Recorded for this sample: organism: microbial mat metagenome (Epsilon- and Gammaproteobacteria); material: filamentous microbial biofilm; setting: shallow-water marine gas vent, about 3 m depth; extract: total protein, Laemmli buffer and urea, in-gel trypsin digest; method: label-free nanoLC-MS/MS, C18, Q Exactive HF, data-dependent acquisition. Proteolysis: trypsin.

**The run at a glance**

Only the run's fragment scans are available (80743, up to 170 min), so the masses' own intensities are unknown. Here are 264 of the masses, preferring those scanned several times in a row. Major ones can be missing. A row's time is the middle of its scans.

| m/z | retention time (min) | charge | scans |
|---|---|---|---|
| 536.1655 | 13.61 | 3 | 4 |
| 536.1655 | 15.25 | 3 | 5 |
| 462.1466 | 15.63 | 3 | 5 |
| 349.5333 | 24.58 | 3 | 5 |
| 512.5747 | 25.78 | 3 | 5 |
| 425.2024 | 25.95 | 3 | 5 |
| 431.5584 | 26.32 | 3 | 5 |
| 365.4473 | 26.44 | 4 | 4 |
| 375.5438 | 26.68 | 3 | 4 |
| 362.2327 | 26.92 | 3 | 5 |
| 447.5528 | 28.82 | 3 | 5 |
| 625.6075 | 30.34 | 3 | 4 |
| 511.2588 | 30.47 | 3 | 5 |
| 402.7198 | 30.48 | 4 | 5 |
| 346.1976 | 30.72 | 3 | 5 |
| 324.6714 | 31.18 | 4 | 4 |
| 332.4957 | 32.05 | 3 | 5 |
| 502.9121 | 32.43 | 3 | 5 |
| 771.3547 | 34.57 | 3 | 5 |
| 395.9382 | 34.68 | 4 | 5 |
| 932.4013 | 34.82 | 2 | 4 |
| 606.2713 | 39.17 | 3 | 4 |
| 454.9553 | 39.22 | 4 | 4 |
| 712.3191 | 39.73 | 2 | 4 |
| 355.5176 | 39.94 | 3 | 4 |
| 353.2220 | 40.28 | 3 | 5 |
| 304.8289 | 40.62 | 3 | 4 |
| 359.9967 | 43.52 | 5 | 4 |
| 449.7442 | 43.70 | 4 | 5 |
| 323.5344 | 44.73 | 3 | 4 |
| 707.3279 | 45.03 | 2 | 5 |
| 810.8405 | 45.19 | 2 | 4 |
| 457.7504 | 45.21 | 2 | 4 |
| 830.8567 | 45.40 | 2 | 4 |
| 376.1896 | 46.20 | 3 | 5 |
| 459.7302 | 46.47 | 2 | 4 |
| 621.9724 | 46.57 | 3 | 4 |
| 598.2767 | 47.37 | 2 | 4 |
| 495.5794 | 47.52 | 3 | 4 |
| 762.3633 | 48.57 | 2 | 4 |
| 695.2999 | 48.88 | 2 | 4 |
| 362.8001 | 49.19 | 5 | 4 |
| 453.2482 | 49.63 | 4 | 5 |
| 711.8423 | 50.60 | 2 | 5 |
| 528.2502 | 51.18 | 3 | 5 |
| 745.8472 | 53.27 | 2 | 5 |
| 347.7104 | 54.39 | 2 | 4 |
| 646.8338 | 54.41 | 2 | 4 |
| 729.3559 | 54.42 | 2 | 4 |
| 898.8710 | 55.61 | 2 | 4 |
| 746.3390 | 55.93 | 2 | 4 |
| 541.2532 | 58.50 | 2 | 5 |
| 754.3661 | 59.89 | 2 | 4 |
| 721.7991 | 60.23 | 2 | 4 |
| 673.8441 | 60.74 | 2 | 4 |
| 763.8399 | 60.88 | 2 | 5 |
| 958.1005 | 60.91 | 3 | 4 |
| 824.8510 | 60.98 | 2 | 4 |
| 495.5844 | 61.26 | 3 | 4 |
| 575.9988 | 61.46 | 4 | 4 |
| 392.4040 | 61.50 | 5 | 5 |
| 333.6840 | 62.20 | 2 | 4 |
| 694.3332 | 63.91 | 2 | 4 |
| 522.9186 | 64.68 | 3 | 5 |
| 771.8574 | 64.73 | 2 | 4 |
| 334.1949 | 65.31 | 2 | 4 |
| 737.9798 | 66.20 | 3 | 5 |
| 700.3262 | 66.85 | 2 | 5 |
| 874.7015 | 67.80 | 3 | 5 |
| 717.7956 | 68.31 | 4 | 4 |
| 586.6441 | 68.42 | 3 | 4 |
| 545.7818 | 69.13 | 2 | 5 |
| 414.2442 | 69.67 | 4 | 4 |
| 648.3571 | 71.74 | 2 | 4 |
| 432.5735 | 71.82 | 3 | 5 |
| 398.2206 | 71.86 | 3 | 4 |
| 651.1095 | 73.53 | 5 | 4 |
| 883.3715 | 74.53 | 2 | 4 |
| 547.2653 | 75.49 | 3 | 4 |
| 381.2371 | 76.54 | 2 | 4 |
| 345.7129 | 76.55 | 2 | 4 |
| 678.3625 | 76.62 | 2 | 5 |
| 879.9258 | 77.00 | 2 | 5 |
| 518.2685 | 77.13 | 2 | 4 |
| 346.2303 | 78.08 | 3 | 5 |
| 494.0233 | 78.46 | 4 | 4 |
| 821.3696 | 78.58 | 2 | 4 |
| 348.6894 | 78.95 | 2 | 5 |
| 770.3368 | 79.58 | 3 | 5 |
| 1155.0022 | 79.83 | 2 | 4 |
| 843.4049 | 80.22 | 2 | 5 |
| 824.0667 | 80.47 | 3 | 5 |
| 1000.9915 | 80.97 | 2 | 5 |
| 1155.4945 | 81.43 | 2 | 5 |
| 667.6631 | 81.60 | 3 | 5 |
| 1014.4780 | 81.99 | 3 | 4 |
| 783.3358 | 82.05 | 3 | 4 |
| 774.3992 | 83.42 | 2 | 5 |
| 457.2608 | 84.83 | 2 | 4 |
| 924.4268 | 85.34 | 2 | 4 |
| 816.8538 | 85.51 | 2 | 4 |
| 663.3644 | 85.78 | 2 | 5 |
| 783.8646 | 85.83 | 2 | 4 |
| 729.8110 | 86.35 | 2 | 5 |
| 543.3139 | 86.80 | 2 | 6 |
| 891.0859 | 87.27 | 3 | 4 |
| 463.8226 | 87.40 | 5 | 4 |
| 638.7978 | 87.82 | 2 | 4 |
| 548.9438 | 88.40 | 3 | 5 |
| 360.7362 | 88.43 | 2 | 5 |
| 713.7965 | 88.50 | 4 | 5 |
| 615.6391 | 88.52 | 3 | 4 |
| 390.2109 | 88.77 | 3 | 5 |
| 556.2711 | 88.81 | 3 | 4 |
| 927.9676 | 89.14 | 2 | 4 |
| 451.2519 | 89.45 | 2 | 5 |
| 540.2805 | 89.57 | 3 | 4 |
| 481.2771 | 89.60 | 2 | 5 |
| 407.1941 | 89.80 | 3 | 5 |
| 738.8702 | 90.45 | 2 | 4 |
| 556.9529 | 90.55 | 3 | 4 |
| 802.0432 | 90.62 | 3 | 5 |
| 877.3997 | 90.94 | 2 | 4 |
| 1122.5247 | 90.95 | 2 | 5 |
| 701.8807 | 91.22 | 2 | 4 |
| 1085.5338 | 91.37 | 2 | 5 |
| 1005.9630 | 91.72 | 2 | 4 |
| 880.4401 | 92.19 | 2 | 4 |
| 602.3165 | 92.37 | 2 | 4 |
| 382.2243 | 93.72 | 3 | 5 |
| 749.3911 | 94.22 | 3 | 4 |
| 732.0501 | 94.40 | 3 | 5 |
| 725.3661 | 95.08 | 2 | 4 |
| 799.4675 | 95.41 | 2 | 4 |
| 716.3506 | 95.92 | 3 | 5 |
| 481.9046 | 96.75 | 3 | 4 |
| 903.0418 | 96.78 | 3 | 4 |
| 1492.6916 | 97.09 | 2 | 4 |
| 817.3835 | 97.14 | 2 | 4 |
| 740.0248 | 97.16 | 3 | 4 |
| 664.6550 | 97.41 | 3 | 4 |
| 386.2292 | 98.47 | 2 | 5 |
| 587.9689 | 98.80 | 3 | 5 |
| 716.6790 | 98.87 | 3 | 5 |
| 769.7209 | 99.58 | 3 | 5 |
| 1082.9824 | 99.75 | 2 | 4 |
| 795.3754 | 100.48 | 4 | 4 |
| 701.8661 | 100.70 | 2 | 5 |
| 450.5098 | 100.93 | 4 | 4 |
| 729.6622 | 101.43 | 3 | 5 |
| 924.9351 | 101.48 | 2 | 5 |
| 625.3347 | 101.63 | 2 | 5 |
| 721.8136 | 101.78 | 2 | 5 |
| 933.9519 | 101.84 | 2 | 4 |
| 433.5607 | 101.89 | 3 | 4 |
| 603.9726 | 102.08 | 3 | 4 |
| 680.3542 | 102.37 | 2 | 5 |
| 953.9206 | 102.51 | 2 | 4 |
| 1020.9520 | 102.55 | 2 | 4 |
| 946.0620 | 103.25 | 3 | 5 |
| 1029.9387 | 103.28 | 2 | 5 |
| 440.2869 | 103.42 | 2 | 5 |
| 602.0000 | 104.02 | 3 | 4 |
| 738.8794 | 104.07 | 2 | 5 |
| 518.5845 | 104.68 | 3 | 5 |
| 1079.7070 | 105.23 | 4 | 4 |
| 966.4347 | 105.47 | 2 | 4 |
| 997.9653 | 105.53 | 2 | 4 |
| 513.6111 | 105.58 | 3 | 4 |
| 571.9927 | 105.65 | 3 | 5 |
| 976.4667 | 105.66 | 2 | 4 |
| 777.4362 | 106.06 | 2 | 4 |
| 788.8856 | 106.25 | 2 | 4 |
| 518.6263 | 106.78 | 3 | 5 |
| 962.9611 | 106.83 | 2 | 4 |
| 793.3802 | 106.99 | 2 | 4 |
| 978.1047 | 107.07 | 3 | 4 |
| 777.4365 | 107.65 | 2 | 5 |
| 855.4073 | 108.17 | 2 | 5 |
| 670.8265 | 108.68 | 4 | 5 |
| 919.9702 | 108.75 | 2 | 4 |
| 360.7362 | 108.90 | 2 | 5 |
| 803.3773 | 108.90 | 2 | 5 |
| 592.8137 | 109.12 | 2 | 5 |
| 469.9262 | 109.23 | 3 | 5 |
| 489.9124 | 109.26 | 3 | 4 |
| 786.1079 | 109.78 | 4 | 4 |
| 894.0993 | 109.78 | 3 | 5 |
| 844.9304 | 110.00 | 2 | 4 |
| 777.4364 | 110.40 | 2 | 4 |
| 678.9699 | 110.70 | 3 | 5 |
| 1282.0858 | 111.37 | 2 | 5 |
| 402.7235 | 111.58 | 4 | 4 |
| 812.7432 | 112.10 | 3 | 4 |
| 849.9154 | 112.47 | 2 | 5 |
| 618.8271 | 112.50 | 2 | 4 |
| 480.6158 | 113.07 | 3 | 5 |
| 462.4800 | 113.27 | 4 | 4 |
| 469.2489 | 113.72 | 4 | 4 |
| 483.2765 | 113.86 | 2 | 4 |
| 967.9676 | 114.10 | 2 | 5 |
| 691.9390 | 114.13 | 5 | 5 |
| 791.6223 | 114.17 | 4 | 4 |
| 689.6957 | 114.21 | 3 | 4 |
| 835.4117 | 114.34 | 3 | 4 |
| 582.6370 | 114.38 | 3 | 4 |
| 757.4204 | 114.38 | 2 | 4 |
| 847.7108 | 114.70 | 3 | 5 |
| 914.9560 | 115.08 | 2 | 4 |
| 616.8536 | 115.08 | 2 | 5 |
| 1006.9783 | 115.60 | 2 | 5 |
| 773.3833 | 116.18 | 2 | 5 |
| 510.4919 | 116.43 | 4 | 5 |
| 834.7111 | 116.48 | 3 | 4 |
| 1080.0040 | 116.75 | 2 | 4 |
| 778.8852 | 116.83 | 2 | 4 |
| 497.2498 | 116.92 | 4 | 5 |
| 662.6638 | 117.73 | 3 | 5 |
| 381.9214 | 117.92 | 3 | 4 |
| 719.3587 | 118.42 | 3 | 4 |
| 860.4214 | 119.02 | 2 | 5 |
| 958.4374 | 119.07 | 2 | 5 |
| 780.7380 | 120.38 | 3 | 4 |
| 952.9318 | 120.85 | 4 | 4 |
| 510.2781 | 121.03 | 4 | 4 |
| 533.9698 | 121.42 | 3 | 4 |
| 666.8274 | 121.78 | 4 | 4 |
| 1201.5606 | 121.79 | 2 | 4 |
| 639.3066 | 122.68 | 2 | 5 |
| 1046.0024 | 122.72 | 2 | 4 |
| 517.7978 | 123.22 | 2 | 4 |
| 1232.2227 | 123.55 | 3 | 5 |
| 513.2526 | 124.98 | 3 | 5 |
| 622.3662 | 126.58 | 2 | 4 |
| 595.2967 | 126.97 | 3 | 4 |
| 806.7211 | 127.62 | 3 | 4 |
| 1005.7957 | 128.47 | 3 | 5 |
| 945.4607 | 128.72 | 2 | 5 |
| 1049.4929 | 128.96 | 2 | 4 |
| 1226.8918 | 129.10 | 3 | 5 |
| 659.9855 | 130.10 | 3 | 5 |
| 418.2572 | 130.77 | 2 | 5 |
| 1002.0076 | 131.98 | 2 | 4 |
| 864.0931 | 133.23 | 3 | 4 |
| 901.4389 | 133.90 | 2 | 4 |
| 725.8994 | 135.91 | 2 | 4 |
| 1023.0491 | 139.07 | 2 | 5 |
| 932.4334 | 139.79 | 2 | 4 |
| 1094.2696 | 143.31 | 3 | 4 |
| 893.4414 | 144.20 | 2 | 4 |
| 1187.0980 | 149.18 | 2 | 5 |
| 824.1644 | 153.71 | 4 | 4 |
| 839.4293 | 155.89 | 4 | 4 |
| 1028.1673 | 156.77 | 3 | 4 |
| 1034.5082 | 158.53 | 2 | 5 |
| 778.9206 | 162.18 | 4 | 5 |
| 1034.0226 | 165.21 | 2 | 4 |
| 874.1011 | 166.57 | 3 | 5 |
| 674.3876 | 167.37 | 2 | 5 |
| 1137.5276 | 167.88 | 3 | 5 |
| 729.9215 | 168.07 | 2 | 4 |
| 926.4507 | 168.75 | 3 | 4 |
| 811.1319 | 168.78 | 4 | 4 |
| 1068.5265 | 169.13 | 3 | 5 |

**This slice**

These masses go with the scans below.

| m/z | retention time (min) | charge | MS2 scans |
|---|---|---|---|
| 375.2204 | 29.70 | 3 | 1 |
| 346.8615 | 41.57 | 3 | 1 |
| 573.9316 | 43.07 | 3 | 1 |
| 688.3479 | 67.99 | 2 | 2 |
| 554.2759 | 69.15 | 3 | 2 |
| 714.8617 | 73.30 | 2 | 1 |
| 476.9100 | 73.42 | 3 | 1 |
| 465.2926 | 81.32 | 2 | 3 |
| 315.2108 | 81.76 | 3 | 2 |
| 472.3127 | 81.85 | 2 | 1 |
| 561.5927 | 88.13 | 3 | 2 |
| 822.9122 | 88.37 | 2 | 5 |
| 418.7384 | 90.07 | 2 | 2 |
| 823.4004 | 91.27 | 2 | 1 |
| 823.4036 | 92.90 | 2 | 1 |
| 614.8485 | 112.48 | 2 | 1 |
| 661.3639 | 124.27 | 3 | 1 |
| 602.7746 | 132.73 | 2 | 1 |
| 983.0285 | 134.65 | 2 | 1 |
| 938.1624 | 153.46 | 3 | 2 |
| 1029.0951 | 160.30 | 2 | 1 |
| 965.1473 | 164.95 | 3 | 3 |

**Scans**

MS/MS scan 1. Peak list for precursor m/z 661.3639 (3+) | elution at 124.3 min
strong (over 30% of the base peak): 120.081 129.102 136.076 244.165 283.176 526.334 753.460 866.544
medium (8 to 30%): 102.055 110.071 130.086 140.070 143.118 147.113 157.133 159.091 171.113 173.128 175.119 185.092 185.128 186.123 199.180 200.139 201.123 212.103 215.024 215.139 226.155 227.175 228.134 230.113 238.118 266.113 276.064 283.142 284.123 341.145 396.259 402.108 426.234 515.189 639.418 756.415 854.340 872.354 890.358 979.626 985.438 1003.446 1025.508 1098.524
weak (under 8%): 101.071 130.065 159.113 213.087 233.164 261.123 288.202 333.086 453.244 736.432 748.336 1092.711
Peptide: QTAGIC(+57.02)DGSLIINLPGKPK 99%
Interpreted peaks: 526.33 -> y5 | 283.18 -> PGK internal | 866.54 -> y8 | 129.10 -> y1-H2O | 753.46 -> y7 | 244.17 -> y2 | 985.44 -> b10-H2O | 147.11 -> y1 | 199.18 -> LI-CO internal | 341.15 -> b4-NH3 | 979.63 -> y9 | 228.13 -> IN internal | 872.35 -> b9-H2O | 639.42 -> y6 | 201.12 -> SL internal | 143.12 -> GI-CO internal | 1098.52 -> b11-H2O | 756.42 -> y14^2 | 230.11 -> b2 | 130.09 -> y1-NH3 | 173.13 -> SL-CO internal | 186.12 -> GK internal | 284.12 -> b3-NH3 | 283.14 -> b3-H2O | 171.11 -> GI internal | 200.14 -> IN-CO internal | 212.10 -> b2-H2O | 396.26 -> LPGK internal | 226.16 -> y2-H2O | 276.06 -> C(+57.02)D internal | 1003.45 -> b10 | 890.36 -> b9 | 227.18 -> LI internal | 453.24 -> b5-H2O | 736.43 -> y7-NH3 | 1092.71 -> y10 | 333.09 -> C(+57.02)DG internal | 101.07 -> a1 | 213.09 -> b2-NH3

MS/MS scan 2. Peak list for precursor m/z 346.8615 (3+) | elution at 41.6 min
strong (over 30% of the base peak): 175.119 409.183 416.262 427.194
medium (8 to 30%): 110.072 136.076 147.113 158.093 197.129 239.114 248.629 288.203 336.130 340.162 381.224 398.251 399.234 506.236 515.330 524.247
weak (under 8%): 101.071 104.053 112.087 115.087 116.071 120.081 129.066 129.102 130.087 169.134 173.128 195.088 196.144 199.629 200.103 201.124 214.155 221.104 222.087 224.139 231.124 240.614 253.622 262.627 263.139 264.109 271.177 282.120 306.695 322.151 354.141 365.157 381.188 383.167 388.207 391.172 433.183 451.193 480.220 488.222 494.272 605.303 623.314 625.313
Peptide: THTSPVQIR 99%
Interpreted peaks: 416.26 -> y3 | 427.19 -> b4 | 409.18 -> b4-H2O | 175.12 -> y1 | 288.20 -> y2 | 239.11 -> b2 | 399.23 -> y3-NH3 | 158.09 -> y1-NH3 | 398.25 -> y3-H2O | 110.07 -> imm H | 506.24 -> b5-H2O | 524.25 -> b5 | 515.33 -> y4 | 197.13 -> PV internal | 340.16 -> b3 | 253.62 -> b5-H2O^2 | 169.13 -> PV-CO internal | 262.63 -> b5^2 | 322.15 -> b3-H2O | 271.18 -> y2-NH3 | 101.07 -> imm Q | 623.31 -> b6 | 221.10 -> b2-H2O | 306.70 -> y5^2 | 112.09 -> imm R-NH3 | 605.30 -> b6-H2O

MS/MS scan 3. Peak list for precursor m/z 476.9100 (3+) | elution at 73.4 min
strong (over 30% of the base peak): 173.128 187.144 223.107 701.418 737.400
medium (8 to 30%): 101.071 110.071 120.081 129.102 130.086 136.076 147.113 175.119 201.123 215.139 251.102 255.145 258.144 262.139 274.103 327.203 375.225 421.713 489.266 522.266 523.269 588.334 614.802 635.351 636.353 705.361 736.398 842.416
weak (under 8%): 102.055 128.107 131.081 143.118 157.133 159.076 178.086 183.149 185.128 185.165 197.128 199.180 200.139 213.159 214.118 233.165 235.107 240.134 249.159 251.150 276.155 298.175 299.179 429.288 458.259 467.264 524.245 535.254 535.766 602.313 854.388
Peptide: TVSADIHGIC(+57.02)VEK 99%
Interpreted peaks: 173.13 -> a2 | 129.10 -> y1-H2O | 147.11 -> y1 | 201.12 -> b2 | 705.36 -> y6 | 274.10 -> SAD internal | 110.07 -> imm H | 130.09 -> y1-NH3 | 842.42 -> y7 | 614.80 -> y11^2 | 421.71 -> y7^2 | 375.23 -> y3 | 258.14 -> y2-H2O | 535.25 -> y4 | 535.77 -> y9^2 | 276.16 -> y2 | 102.06 -> imm E

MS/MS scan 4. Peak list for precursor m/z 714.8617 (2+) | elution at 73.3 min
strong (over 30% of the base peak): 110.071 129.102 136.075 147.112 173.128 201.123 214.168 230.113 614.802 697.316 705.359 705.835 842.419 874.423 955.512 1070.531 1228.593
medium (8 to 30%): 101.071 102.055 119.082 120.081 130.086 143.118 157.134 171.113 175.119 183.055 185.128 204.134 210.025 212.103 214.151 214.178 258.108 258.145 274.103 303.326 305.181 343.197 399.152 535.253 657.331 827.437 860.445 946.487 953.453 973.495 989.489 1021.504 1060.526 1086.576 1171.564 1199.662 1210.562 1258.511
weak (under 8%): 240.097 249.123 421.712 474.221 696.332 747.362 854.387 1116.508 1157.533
Same neutral mass as scan 3, at another charge and at about the same time. Shared peaks include that scan's b2, y1, y4, y6, y7, y7^2 and y11^2.
Peptide: TVSADIHGIC(+57.02)VEK 99%
Interpreted peaks: 173.13 -> a2 | 1228.59 -> y11 | 842.42 -> y7 | 614.80 -> y11^2 | 129.10 -> y1-H2O | 201.12 -> b2 | 147.11 -> y1 | 705.36 -> y6 | 110.07 -> imm H | 955.51 -> y8 | 1070.53 -> y9 | 274.10 -> SAD internal | 130.09 -> y1-NH3 | 535.25 -> y4 | 258.15 -> y2-H2O | 102.06 -> imm E | 474.22 -> b5 | 421.71 -> y7^2

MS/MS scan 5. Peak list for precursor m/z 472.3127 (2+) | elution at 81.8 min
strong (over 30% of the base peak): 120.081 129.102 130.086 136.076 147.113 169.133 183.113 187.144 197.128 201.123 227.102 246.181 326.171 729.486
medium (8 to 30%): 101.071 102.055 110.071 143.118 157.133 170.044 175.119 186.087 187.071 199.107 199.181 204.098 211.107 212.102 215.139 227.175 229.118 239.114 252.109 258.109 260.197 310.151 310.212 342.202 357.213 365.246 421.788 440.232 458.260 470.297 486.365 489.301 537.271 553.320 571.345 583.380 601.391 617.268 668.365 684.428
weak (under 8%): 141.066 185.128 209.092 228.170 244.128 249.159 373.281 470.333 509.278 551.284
Peptide: TLKDIILK 99%
Interpreted peaks: 187.14 -> a2 | 129.10 -> y1-H2O | 147.11 -> y1 | 729.49 -> y6 | 197.13 -> b2-H2O | 130.09 -> y1-NH3 | 260.20 -> y2 | 601.39 -> y5 | 357.21 -> LKD internal | 470.30 -> LKDI internal | 215.14 -> b2 | 571.35 -> b5 | 342.20 -> DII internal | 583.38 -> y5-H2O | 684.43 -> b6 | 458.26 -> b4 | 486.37 -> y4 | 421.79 -> y7^2 | 365.25 -> y6^2 | 373.28 -> y3

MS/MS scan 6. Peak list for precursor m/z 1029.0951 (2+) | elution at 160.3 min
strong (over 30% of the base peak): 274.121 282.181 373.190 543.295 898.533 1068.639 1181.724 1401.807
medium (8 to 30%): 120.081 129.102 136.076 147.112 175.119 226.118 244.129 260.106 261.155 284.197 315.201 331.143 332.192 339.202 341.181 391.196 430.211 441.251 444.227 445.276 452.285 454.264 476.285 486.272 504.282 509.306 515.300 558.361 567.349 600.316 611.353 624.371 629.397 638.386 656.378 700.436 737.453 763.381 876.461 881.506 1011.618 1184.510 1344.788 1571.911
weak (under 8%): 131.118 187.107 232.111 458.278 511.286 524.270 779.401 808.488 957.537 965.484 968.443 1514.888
Peptide: IC(+57.02)VIGLGYIGLPTAALLANK 99%
Interpreted peaks: 898.53 -> y9 | 373.19 -> b3 | 1068.64 -> y11 | 274.12 -> b2 | 1401.81 -> y14 | 1181.72 -> y12 | 543.30 -> b5 | 1571.91 -> y16 | 430.21 -> C(+57.02)VIG internal | 445.28 -> y4 | 1344.79 -> y13 | 332.19 -> y3 | 515.30 -> a5 | 136.08 -> imm Y | 260.11 -> C(+57.02)V internal | 129.10 -> y1-H2O | 1011.62 -> y10 | 629.40 -> y6 | 558.36 -> y5 | 261.16 -> y2 | 656.38 -> b6 | 567.35 -> PTAALL internal | 147.11 -> y1 | 876.46 -> b8 | 454.26 -> PTAAL internal | 391.20 -> GLGY internal | 244.13 -> y2-NH3 | 284.20 -> IGL internal | 341.18 -> PTAA internal | 486.27 -> b4 | 881.51 -> y9-NH3 | 700.44 -> y7 | 232.11 -> C(+57.02)V-CO internal | 458.28 -> a4 | 1514.89 -> y15

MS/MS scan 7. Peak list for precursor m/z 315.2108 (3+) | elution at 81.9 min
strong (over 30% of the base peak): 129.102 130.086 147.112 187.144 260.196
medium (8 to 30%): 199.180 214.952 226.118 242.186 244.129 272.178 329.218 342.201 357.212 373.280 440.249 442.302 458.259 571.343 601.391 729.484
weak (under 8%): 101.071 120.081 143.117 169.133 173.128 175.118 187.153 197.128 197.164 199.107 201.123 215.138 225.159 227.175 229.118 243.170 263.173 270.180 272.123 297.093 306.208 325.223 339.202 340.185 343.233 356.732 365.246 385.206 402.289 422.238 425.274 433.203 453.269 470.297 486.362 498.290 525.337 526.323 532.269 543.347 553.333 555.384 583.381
Same neutral mass as scan 5, in a different charge state and at about the same time. Recurring here: that scan's b5, y1, y2, y3, y4, y5, y6 and y6^2.
Peptide: TLKDIILK 99%
Interpreted peaks: 129.10 -> y1-H2O | 147.11 -> y1 | 260.20 -> y2 | 187.14 -> y3^2 | 130.09 -> y1-NH3 | 458.26 -> b4 | 601.39 -> y5 | 357.21 -> LKD internal | 373.28 -> y3 | 242.19 -> y2-H2O | 571.34 -> b5 | 199.18 -> II-CO internal | 244.13 -> KD internal | 440.25 -> b4-H2O | 342.20 -> DII internal | 729.48 -> y6 | 470.30 -> LKDI internal | 201.12 -> DI-CO internal | 553.33 -> b5-H2O | 229.12 -> DI internal | 356.73 -> y6-NH3^2 | 215.14 -> b2 | 543.35 -> a5 | 583.38 -> y5-H2O | 227.18 -> II internal | 365.25 -> y6^2 | 486.36 -> y4 | 243.17 -> y2-NH3 | 197.13 -> b2-H2O | 343.23 -> b3 | 325.22 -> b3-H2O

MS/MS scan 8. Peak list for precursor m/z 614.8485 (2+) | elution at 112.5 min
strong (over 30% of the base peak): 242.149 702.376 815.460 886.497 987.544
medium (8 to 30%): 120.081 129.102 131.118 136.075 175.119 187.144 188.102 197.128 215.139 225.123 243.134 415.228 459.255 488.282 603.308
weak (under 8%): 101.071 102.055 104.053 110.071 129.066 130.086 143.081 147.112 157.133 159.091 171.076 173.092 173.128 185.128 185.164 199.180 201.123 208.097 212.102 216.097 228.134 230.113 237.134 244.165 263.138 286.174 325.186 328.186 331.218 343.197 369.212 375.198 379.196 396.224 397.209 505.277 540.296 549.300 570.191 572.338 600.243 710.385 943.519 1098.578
Peptide: LQTALVDLAER 99%
Interpreted peaks: 987.54 -> y9 | 702.38 -> y6 | 242.15 -> b2 | 815.46 -> y7 | 886.50 -> y8 | 488.28 -> y4 | 603.31 -> y5 | 175.12 -> y1 | 225.12 -> b2-NH3 | 549.30 -> y10-H2O^2 | 212.10 -> QT-H2O internal | 343.20 -> b3 | 325.19 -> b3-H2O | 157.13 -> AL-CO internal | 396.22 -> b4-H2O | 1098.58 -> y10-NH3 | 286.17 -> TAL internal | 185.13 -> AL internal | 328.19 -> LVD internal | 101.07 -> imm Q | 375.20 -> y3 | 173.09 -> TA internal | 397.21 -> b4-NH3 | 102.06 -> imm E | 230.11 -> QT internal

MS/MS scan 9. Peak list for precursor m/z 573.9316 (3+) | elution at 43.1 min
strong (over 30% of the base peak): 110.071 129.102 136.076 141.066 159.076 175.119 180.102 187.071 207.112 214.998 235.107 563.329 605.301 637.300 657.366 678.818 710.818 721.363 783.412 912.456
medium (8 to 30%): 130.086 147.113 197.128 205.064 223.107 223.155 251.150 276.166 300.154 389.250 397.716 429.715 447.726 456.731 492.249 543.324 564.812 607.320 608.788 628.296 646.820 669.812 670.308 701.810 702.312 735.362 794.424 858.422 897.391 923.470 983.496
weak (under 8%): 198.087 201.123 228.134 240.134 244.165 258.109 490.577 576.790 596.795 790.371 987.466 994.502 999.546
Peptide: GEIM(+15.99)GGTAEHNAM(+15.99)ITR 99%
Interpreted peaks: 637.30 -> y12^2 | 175.12 -> y1 | 678.82 -> y13-CH4SO^2 | 187.07 -> b2 | 605.30 -> y12-CH4SO^2 | 721.36 -> y6 | 159.08 -> a2 | 110.07 -> imm H | 710.82 -> y13^2 | 657.37 -> y6-CH4SO | 794.42 -> y7-CH4SO | 300.15 -> b3 | 397.72 -> y7-CH4SO^2 | 543.32 -> y5-CH4SO | 607.32 -> y5 | 858.42 -> y7 | 923.47 -> y8-CH4SO | 429.72 -> y7^2 | 276.17 -> y2 | 702.31 -> y13-H2O^2 13C | 608.79 -> y11^2 | 389.25 -> y3 | 628.30 -> y12-H2O^2 | 701.81 -> y13-H2O^2 | 994.50 -> y9-CH4SO | 987.47 -> y8 | 576.79 -> y11-CH4SO^2
Apparently also in the isolation window: YAEGYPYKR [z=2] - 235.11 -> b2 | 563.33 -> y4 | 783.41 -> y6 | 912.46 -> y7 | 983.50 -> y8

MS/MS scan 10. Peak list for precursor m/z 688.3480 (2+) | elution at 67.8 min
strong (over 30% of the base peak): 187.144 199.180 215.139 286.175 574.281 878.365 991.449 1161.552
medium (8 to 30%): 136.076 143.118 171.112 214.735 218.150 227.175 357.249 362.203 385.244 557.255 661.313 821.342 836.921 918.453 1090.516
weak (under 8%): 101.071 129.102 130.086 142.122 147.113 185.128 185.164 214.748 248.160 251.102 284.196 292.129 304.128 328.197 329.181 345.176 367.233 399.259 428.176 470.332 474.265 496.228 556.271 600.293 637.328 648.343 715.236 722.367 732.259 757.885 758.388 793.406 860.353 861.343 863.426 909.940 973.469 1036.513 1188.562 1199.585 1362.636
Peptide: TIAIVGC(+57.02)SPNDTK 98%
Interpreted peaks: 878.37 -> y8 | 187.14 -> a2 | 286.18 -> b3 | 215.14 -> b2 | 1161.55 -> y11 | 574.28 -> y5 | 1090.52 -> y10 | 661.31 -> y6 | 821.34 -> y7 | 557.26 -> y5-NH3 | 129.10 -> y1-H2O | 147.11 -> y1 | 248.16 -> y2 | 556.27 -> y5-H2O | 428.18 -> PNDT internal | 399.26 -> b4 | 284.20 -> AIV internal | 860.35 -> y8-H2O | 130.09 -> y1-NH3 | 185.13 -> IA internal | 861.34 -> y8-NH3 | 345.18 -> y3-H2O

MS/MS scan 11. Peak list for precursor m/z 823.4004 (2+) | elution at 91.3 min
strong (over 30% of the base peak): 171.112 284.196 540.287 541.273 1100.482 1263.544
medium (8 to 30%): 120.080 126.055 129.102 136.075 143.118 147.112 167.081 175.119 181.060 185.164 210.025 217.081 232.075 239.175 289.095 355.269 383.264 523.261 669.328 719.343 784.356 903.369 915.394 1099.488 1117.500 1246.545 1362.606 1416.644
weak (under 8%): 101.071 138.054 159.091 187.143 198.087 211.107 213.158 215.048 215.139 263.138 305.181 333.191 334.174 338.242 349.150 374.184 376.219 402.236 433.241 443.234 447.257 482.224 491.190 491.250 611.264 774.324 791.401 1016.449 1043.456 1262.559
Peptide: VALVYGQMN(+0.98)EPPGNR 99%
Interpreted peaks: 284.20 -> b3 | 1263.54 -> y11 | 540.29 -> y5 | 1100.48 -> y10 | 171.11 -> b2 | 136.08 -> imm Y | 175.12 -> y1 | 669.33 -> y6 | 915.39 -> y8 | 784.36 -> y7 | 185.16 -> LV-CO internal | 355.27 -> a4 | 523.26 -> y5-NH3 | 143.12 -> a2 | 383.26 -> b4 | 1362.61 -> y12 | 349.15 -> YGQ internal | 263.14 -> VY internal | 1043.46 -> y9 | 213.16 -> LV internal | 443.23 -> y4 | 433.24 -> LVYG internal | 447.26 -> ALVY internal | 101.07 -> imm Q | 376.22 -> LVY internal

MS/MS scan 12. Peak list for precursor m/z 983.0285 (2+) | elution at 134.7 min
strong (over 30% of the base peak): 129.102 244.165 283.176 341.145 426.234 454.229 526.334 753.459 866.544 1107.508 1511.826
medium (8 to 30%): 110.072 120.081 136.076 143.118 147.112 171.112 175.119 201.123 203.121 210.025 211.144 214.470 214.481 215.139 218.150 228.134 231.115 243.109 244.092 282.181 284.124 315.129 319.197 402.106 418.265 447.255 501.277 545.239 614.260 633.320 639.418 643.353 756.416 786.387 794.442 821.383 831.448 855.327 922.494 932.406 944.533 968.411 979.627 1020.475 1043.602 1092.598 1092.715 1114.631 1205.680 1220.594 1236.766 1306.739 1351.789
Relative to scan 1, the neutral mass is about 17.03 Da lighter. Recurring here: that scan's y2, y5, y6, y7, y8, y9, y10 and y14^2.
Peptide: (-17.03)-QTAGIC(+57.02)DGSLIINLPGKPK 99%
Interpreted peaks: 526.33 -> y5 | 426.23 -> a5 | 341.15 -> b4 | 454.23 -> b5 | 244.17 -> y2 | 866.54 -> y8 | 283.18 -> PGK internal | 129.10 -> y1-H2O | 1511.83 -> y14 | 753.46 -> y7 | 979.63 -> y9 | 855.33 -> b9-H2O | 1236.77 -> y12 | 968.41 -> b10-H2O | 147.11 -> y1 | 1351.79 -> y13 | 1092.72 -> y10 | 201.12 -> SL internal | 639.42 -> y6 | 228.13 -> IN internal | 143.12 -> GI-CO internal | 614.26 -> b6 | 284.12 -> b3 | 211.14 -> LP internal | 171.11 -> GI internal | 756.42 -> y14^2

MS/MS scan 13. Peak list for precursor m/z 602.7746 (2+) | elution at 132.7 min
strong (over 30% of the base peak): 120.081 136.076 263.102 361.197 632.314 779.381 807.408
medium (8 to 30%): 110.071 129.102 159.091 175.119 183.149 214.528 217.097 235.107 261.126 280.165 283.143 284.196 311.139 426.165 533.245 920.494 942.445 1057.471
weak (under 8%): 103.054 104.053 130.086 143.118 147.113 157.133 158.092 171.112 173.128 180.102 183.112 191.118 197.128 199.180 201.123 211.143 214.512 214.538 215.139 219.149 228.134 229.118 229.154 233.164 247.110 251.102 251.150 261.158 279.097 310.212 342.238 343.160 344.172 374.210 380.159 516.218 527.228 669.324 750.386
Peptide: FDYFVGDWR 99%
Interpreted peaks: 361.20 -> y2 | 120.08 -> imm F | 136.08 -> imm Y | 632.31 -> y5 | 779.38 -> y6 | 263.10 -> b2 | 533.25 -> y4 | 942.45 -> y7 | 175.12 -> y1 | 235.11 -> a2 | 426.17 -> b3 | 283.14 -> YF-CO internal | 159.09 -> imm W | 1057.47 -> y8 | 311.14 -> YF internal | 344.17 -> y2-NH3 | 158.09 -> y1-NH3 | 251.10 -> DY-CO internal | 279.10 -> DY internal | 516.22 -> y4-NH3

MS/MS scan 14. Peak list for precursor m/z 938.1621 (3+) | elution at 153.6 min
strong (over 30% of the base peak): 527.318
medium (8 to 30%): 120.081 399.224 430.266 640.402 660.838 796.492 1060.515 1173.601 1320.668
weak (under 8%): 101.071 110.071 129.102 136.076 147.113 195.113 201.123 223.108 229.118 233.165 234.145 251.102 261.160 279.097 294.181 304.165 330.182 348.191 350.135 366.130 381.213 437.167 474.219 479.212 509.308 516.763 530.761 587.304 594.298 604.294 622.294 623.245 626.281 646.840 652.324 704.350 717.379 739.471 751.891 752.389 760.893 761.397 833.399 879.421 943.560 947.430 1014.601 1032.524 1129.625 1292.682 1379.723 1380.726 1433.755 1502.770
Peptide: DLQAGHPNNIIFLSYDAFGVIPPVSK 99%
Interpreted peaks: 527.32 -> y5 | 1173.60 -> b11 | 1060.52 -> b10 | 796.49 -> y8 | 120.08 -> imm F | 640.40 -> y6 | 660.84 -> b12^2 | 430.27 -> y4 | 1320.67 -> b12 | 530.76 -> b10^2 | 234.15 -> y2 | 294.18 -> PPV internal | 947.43 -> b9 | 943.56 -> y9 | 136.08 -> imm Y | 509.31 -> y5-H2O | 622.29 -> b6 | 587.30 -> b11^2 | 1433.76 -> b13 | 261.16 -> IF internal | 366.13 -> SYD internal | 330.18 -> FLS-H2O internal | 1129.63 -> y11 | 233.17 -> IF-CO internal | 201.12 -> a2 | 381.21 -> PPVS internal | 761.40 -> b14^2 13C | 1292.68 -> y12 | 1014.60 -> y10 | 739.47 -> y7 | 348.19 -> FLS internal | 479.21 -> LSYD internal | 474.22 -> b9^2 | 717.38 -> b13^2 | 760.89 -> b14^2 | 594.30 -> a6 | 437.17 -> SYDA internal | 229.12 -> b2 | 129.10 -> y1-H2O | 1502.77 -> b14-H2O | 1032.52 -> a10 | 1380.73 -> y13 13C | 147.11 -> y1 | 279.10 -> YD internal | 1379.72 -> y13 | 752.39 -> b14-NH3^2 | 251.10 -> SY internal | 223.11 -> SY-CO internal | 751.89 -> b14-H2O^2 | 304.17 -> FGV internal | 110.07 -> imm H | 350.14 -> YDA internal | 652.32 -> b12-NH3^2 | 101.07 -> imm Q | 195.11 -> PP internal

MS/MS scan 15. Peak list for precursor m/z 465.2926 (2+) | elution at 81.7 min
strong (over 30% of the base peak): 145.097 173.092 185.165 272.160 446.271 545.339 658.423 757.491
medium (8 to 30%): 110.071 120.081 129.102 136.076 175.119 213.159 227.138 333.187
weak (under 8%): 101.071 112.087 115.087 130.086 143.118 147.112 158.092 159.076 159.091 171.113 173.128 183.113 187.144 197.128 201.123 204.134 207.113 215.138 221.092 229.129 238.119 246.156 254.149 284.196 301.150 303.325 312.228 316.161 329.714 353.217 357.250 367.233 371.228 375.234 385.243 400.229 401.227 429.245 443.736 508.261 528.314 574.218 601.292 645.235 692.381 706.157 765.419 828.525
Peptide: TAVIVLSAR 99%
Interpreted peaks: 658.42 -> y6 | 545.34 -> y5 | 173.09 -> b2 | 757.49 -> y7 | 145.10 -> a2 | 446.27 -> y4 | 272.16 -> b3 | 185.17 -> VI-CO internal | 175.12 -> y1 | 213.16 -> VI internal | 333.19 -> y3 | 316.16 -> y3-NH3 | 385.24 -> b4 | 158.09 -> y1-NH3 | 312.23 -> VIV internal | 254.15 -> b3-H2O | 429.25 -> y4-NH3 | 828.53 -> y8 | 229.13 -> y2-NH3 | 143.12 -> AV-CO internal | 246.16 -> y2 | 173.13 -> LS-CO internal | 201.12 -> LS internal | 367.23 -> b4-H2O | 371.23 -> VLSA internal | 357.25 -> a4 | 159.08 -> SA internal | 183.11 -> LS-H2O internal | 528.31 -> y5-NH3 | 171.11 -> AV internal | 329.71 -> y6^2 | 284.20 -> AVI internal | 112.09 -> imm R-NH3

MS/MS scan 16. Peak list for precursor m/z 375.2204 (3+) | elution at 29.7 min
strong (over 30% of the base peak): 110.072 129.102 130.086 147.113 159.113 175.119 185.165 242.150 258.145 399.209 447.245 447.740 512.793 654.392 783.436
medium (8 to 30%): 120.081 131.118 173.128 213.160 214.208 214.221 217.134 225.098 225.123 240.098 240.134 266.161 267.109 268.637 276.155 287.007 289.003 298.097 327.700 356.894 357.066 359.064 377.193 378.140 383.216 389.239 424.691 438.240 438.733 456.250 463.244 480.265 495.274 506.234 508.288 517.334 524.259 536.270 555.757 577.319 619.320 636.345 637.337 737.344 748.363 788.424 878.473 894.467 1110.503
Peptide: VLQEHKIEK 99%
Interpreted peaks: 129.10 -> y1-H2O | 447.74 -> y7-NH3^2 | 185.17 -> a2 | 110.07 -> imm H | 447.25 -> y7-H2O^2 | 147.11 -> y1 | 512.79 -> y8^2 | 783.44 -> y6 | 654.39 -> y5 | 130.09 -> y1-NH3 | 258.15 -> y2-H2O | 242.15 -> LQ internal | 389.24 -> y3 | 267.11 -> EH internal | 517.33 -> y4 | 276.16 -> y2 | 266.16 -> HK internal | 508.29 -> EHKI internal | 456.25 -> y7^2 | 383.22 -> y6-H2O^2 | 213.16 -> b2 | 327.70 -> y5^2 | 480.27 -> b8-H2O^2 | 894.47 -> y7-NH3

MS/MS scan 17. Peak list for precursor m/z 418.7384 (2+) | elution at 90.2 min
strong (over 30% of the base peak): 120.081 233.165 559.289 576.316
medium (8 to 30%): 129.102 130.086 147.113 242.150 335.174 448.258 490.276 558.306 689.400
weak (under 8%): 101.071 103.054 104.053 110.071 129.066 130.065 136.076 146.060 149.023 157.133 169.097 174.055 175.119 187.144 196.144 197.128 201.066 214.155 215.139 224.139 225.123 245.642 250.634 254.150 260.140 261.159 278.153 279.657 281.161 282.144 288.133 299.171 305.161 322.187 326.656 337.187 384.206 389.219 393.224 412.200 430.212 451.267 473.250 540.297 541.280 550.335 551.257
Peptide: FIQLGMK 95%
Interpreted peaks: 120.08 -> imm F | 233.17 -> a2 | 559.29 -> y5-NH3 | 576.32 -> y5 | 335.17 -> y3 | 689.40 -> y6 | 448.26 -> y4 | 147.11 -> y1 | 129.10 -> y1-H2O | 242.15 -> IQ internal | 130.09 -> y1-NH3 | 278.15 -> y2 | 299.17 -> QLG internal | 261.16 -> b2 | 430.21 -> QLGM internal | 101.07 -> imm Q | 214.16 -> IQ-CO internal | 104.05 -> imm M | 260.14 -> y2-H2O | 389.22 -> b3

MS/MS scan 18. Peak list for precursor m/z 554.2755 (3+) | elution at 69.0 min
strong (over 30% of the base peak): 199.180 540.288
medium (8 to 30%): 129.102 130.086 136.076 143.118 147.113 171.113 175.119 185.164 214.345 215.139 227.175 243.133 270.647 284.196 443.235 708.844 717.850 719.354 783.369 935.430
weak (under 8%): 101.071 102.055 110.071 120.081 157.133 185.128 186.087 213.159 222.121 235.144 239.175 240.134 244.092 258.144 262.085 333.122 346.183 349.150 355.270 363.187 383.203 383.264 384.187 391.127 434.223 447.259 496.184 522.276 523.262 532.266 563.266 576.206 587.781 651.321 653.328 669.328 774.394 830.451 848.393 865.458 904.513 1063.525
Against scan 11, this peptide measures about 15.02 Da heavier. Recurring here: that scan's b2, b3, b4, y1, y4, y5 and y6.
Peptide: VALVYGQM(+15.99)NEPPGNR 99%
Interpreted peaks: 540.29 -> y5 | 443.24 -> y4 | 284.20 -> b3 | 171.11 -> b2 | 136.08 -> imm Y | 143.12 -> a2 | 185.16 -> LV-CO internal | 783.37 -> y7 | 175.12 -> y1 | 270.65 -> y5^2 | 102.06 -> imm E | 523.26 -> y5-NH3 | 383.26 -> b4 | 355.27 -> a4 | 101.07 -> imm Q | 213.16 -> LV internal | 262.09 -> M(+15.99)N internal | 186.09 -> GQ internal | 391.13 -> M(+15.99)NE internal | 157.13 -> AL-CO internal | 349.15 -> YGQ internal | 185.13 -> AL internal | 669.33 -> y6 | 651.32 -> y6-H2O | 346.18 -> y3 | 222.12 -> y4^2 | 447.26 -> ALVY internal | 496.18 -> YGQM(+15.99) internal | 333.12 -> GQM(+15.99) internal | 244.09 -> NE internal

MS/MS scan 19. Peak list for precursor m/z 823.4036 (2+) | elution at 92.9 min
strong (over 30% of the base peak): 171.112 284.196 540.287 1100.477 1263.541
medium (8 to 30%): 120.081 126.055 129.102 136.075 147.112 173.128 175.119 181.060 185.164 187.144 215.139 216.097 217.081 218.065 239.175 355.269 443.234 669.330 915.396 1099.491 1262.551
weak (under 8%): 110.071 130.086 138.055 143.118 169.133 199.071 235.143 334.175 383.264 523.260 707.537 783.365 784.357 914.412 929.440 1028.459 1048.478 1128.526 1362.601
Same precursor as scan 11, but 2 min later. The peaks in common include scan 11's y4, y5, y6, y7, y8, y10, y11 and y12.
Peptide: VALVYGQMN(+0.98)EPPGNR 85% or VALVYGQ(+0.98)MNEPPGNR 10%
Interpreted peaks, assuming the first: 540.29 -> y5 | 284.20 -> b3 | 1263.54 -> y11 | 1100.48 -> y10 | 171.11 -> b2 | 175.12 -> y1 | 669.33 -> y6 | 136.08 -> imm Y | 355.27 -> a4 | 915.40 -> y8 | 443.23 -> y4 | 784.36 -> y7 | 1362.60 -> y12 | 143.12 -> a2 | 383.26 -> b4 | 523.26 -> y5-NH3

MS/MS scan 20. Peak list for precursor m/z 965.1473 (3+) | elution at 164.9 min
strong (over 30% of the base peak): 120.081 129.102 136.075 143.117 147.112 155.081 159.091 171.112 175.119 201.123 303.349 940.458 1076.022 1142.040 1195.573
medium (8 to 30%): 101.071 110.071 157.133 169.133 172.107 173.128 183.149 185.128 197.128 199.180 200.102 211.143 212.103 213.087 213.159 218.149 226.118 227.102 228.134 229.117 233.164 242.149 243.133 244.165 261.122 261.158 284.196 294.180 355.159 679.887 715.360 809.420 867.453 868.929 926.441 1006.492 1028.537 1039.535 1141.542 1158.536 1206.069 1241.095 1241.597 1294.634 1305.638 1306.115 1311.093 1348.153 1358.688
Peptide: AVIEAQMWLDASWENREEAIGYLAK 85%
Interpreted peaks: 136.08 -> imm Y | 147.11 -> y1 | 159.09 -> imm W | 201.12 -> y2-NH3 | 143.12 -> a2 | 171.11 -> b2 | 129.10 -> y1-H2O | 1076.02 -> y18^2 | 101.07 -> imm Q | 1241.60 -> y21^2 13C | 1241.10 -> y21^2 | 242.15 -> AIG internal | 218.15 -> y2 | 284.20 -> b3 | 1141.54 -> y19^2 | 868.93 -> y15^2 | 926.44 -> y16^2

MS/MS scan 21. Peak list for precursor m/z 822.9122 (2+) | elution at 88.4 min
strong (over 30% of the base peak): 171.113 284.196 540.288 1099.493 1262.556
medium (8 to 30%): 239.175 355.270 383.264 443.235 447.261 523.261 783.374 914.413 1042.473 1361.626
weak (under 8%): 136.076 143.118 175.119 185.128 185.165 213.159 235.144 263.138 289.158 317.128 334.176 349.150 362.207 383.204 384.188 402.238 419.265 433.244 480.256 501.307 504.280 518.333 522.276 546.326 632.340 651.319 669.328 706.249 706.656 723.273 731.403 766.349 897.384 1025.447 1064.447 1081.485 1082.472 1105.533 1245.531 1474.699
Compared with scan 11, the neutral mass is about 0.98 Da lighter. The peaks in common include that scan's b2, b3, b4, y1, y4, y5 and y6. Moved by the same mass: that scan's y7 to 783.37, y8 to 914.41, y9 to 1042.47, y10 to 1099.49, y11 to 1262.56.
Peptide: VALVYGQMNEPPGNR 99%
Interpreted peaks: 540.29 -> y5 | 1262.56 -> y11 | 284.20 -> b3 | 1099.49 -> y10 | 171.11 -> b2 | 914.41 -> y8 | 783.37 -> y7 | 355.27 -> a4 | 1361.63 -> y12 | 1042.47 -> y9 | 383.26 -> b4 | 443.24 -> y4 | 447.26 -> ALVY internal | 523.26 -> y5-NH3 | 1082.47 -> y10-NH3 | 185.17 -> LV-CO internal | 349.15 -> YGQ internal | 669.33 -> y6 | 1245.53 -> y11-NH3 | 235.14 -> VY-CO internal | 136.08 -> imm Y | 143.12 -> a2 | 263.14 -> VY internal | 213.16 -> LV internal | 175.12 -> y1 | 433.24 -> LVYG internal | 651.32 -> y6-H2O | 518.33 -> a5 | 185.13 -> AL internal | 1025.45 -> y9-NH3 | 546.33 -> b5 | 1474.70 -> y13 | 766.35 -> y7-NH3 | 1105.53 -> b10 | 289.16 -> y2 | 731.40 -> b7 | 317.13 -> GQM internal | 897.38 -> y8-NH3 | 1081.49 -> y10-H2O

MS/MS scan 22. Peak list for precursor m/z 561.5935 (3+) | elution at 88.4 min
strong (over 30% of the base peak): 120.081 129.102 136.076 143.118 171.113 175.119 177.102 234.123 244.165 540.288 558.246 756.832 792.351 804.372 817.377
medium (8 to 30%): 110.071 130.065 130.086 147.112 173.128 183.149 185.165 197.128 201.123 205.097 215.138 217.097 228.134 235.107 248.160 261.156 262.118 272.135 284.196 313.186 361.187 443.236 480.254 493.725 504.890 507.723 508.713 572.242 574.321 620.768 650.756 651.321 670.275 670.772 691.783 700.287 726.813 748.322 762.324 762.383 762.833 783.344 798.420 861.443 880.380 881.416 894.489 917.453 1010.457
Against scan 21, this peptide measures about 37.95 Da heavier. Recurring here: that scan's b2, b3, y1, y4 and y5.
Peptide: VALVYGQMNEPPGNR plus a calcium ion in place of two protons (+37.947 Da), site not determined 90%
Interpreted peaks: 540.29 -> y5 | 792.35 -> y14^2 | 175.12 -> y1 | 143.12 -> a2 | 171.11 -> b2 | 136.08 -> imm Y | 756.83 -> y13^2 | 700.29 -> y12^2 | 783.34 -> y14-H2O^2 | 650.76 -> y11^2 | 748.32 -> y13-NH3^2 | 443.24 -> y4 | 272.14 -> y2-NH3 | 284.20 -> b3 | 691.78 -> y12-NH3^2 | 504.89 -> y13^3

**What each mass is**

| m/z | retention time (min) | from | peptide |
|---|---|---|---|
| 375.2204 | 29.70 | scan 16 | VLQEHKIEK |
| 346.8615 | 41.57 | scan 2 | THTSPVQIR |
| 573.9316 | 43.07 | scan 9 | GEIM(+15.99)GGTAEHNAM(+15.99)ITR |
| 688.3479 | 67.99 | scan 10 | TIAIVGC(+57.02)SPNDTK |
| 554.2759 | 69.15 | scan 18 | VALVYGQM(+15.99)NEPPGNR |
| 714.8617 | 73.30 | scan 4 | TVSADIHGIC(+57.02)VEK |
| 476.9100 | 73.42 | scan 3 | TVSADIHGIC(+57.02)VEK |
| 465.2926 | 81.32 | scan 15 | TAVIVLSAR |
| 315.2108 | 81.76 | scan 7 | TLKDIILK |
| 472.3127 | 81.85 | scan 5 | TLKDIILK |
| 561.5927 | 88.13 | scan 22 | VALVYGQMNEPPGNR with a calcium ion in place of two protons (+37.947 Da); the site is not settled |
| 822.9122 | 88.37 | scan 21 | VALVYGQMNEPPGNR |
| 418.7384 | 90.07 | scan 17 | FIQLGMK |
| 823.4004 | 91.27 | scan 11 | VALVYGQMN(+0.98)EPPGNR |
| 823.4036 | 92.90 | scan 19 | VALVYGQMN(+0.98)EPPGNR (site uncertain) |
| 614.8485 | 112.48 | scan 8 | LQTALVDLAER |
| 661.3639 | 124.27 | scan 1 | QTAGIC(+57.02)DGSLIINLPGKPK |
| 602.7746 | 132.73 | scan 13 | FDYFVGDWR |
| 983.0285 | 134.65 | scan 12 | (-17.03)-QTAGIC(+57.02)DGSLIINLPGKPK |
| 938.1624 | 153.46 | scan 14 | DLQAGHPNNIIFLSYDAFGVIPPVSK |
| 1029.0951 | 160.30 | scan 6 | IC(+57.02)VIGLGYIGLPTAALLANK |
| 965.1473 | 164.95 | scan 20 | AVIEAQMWLDASWENREEAIGYLAK |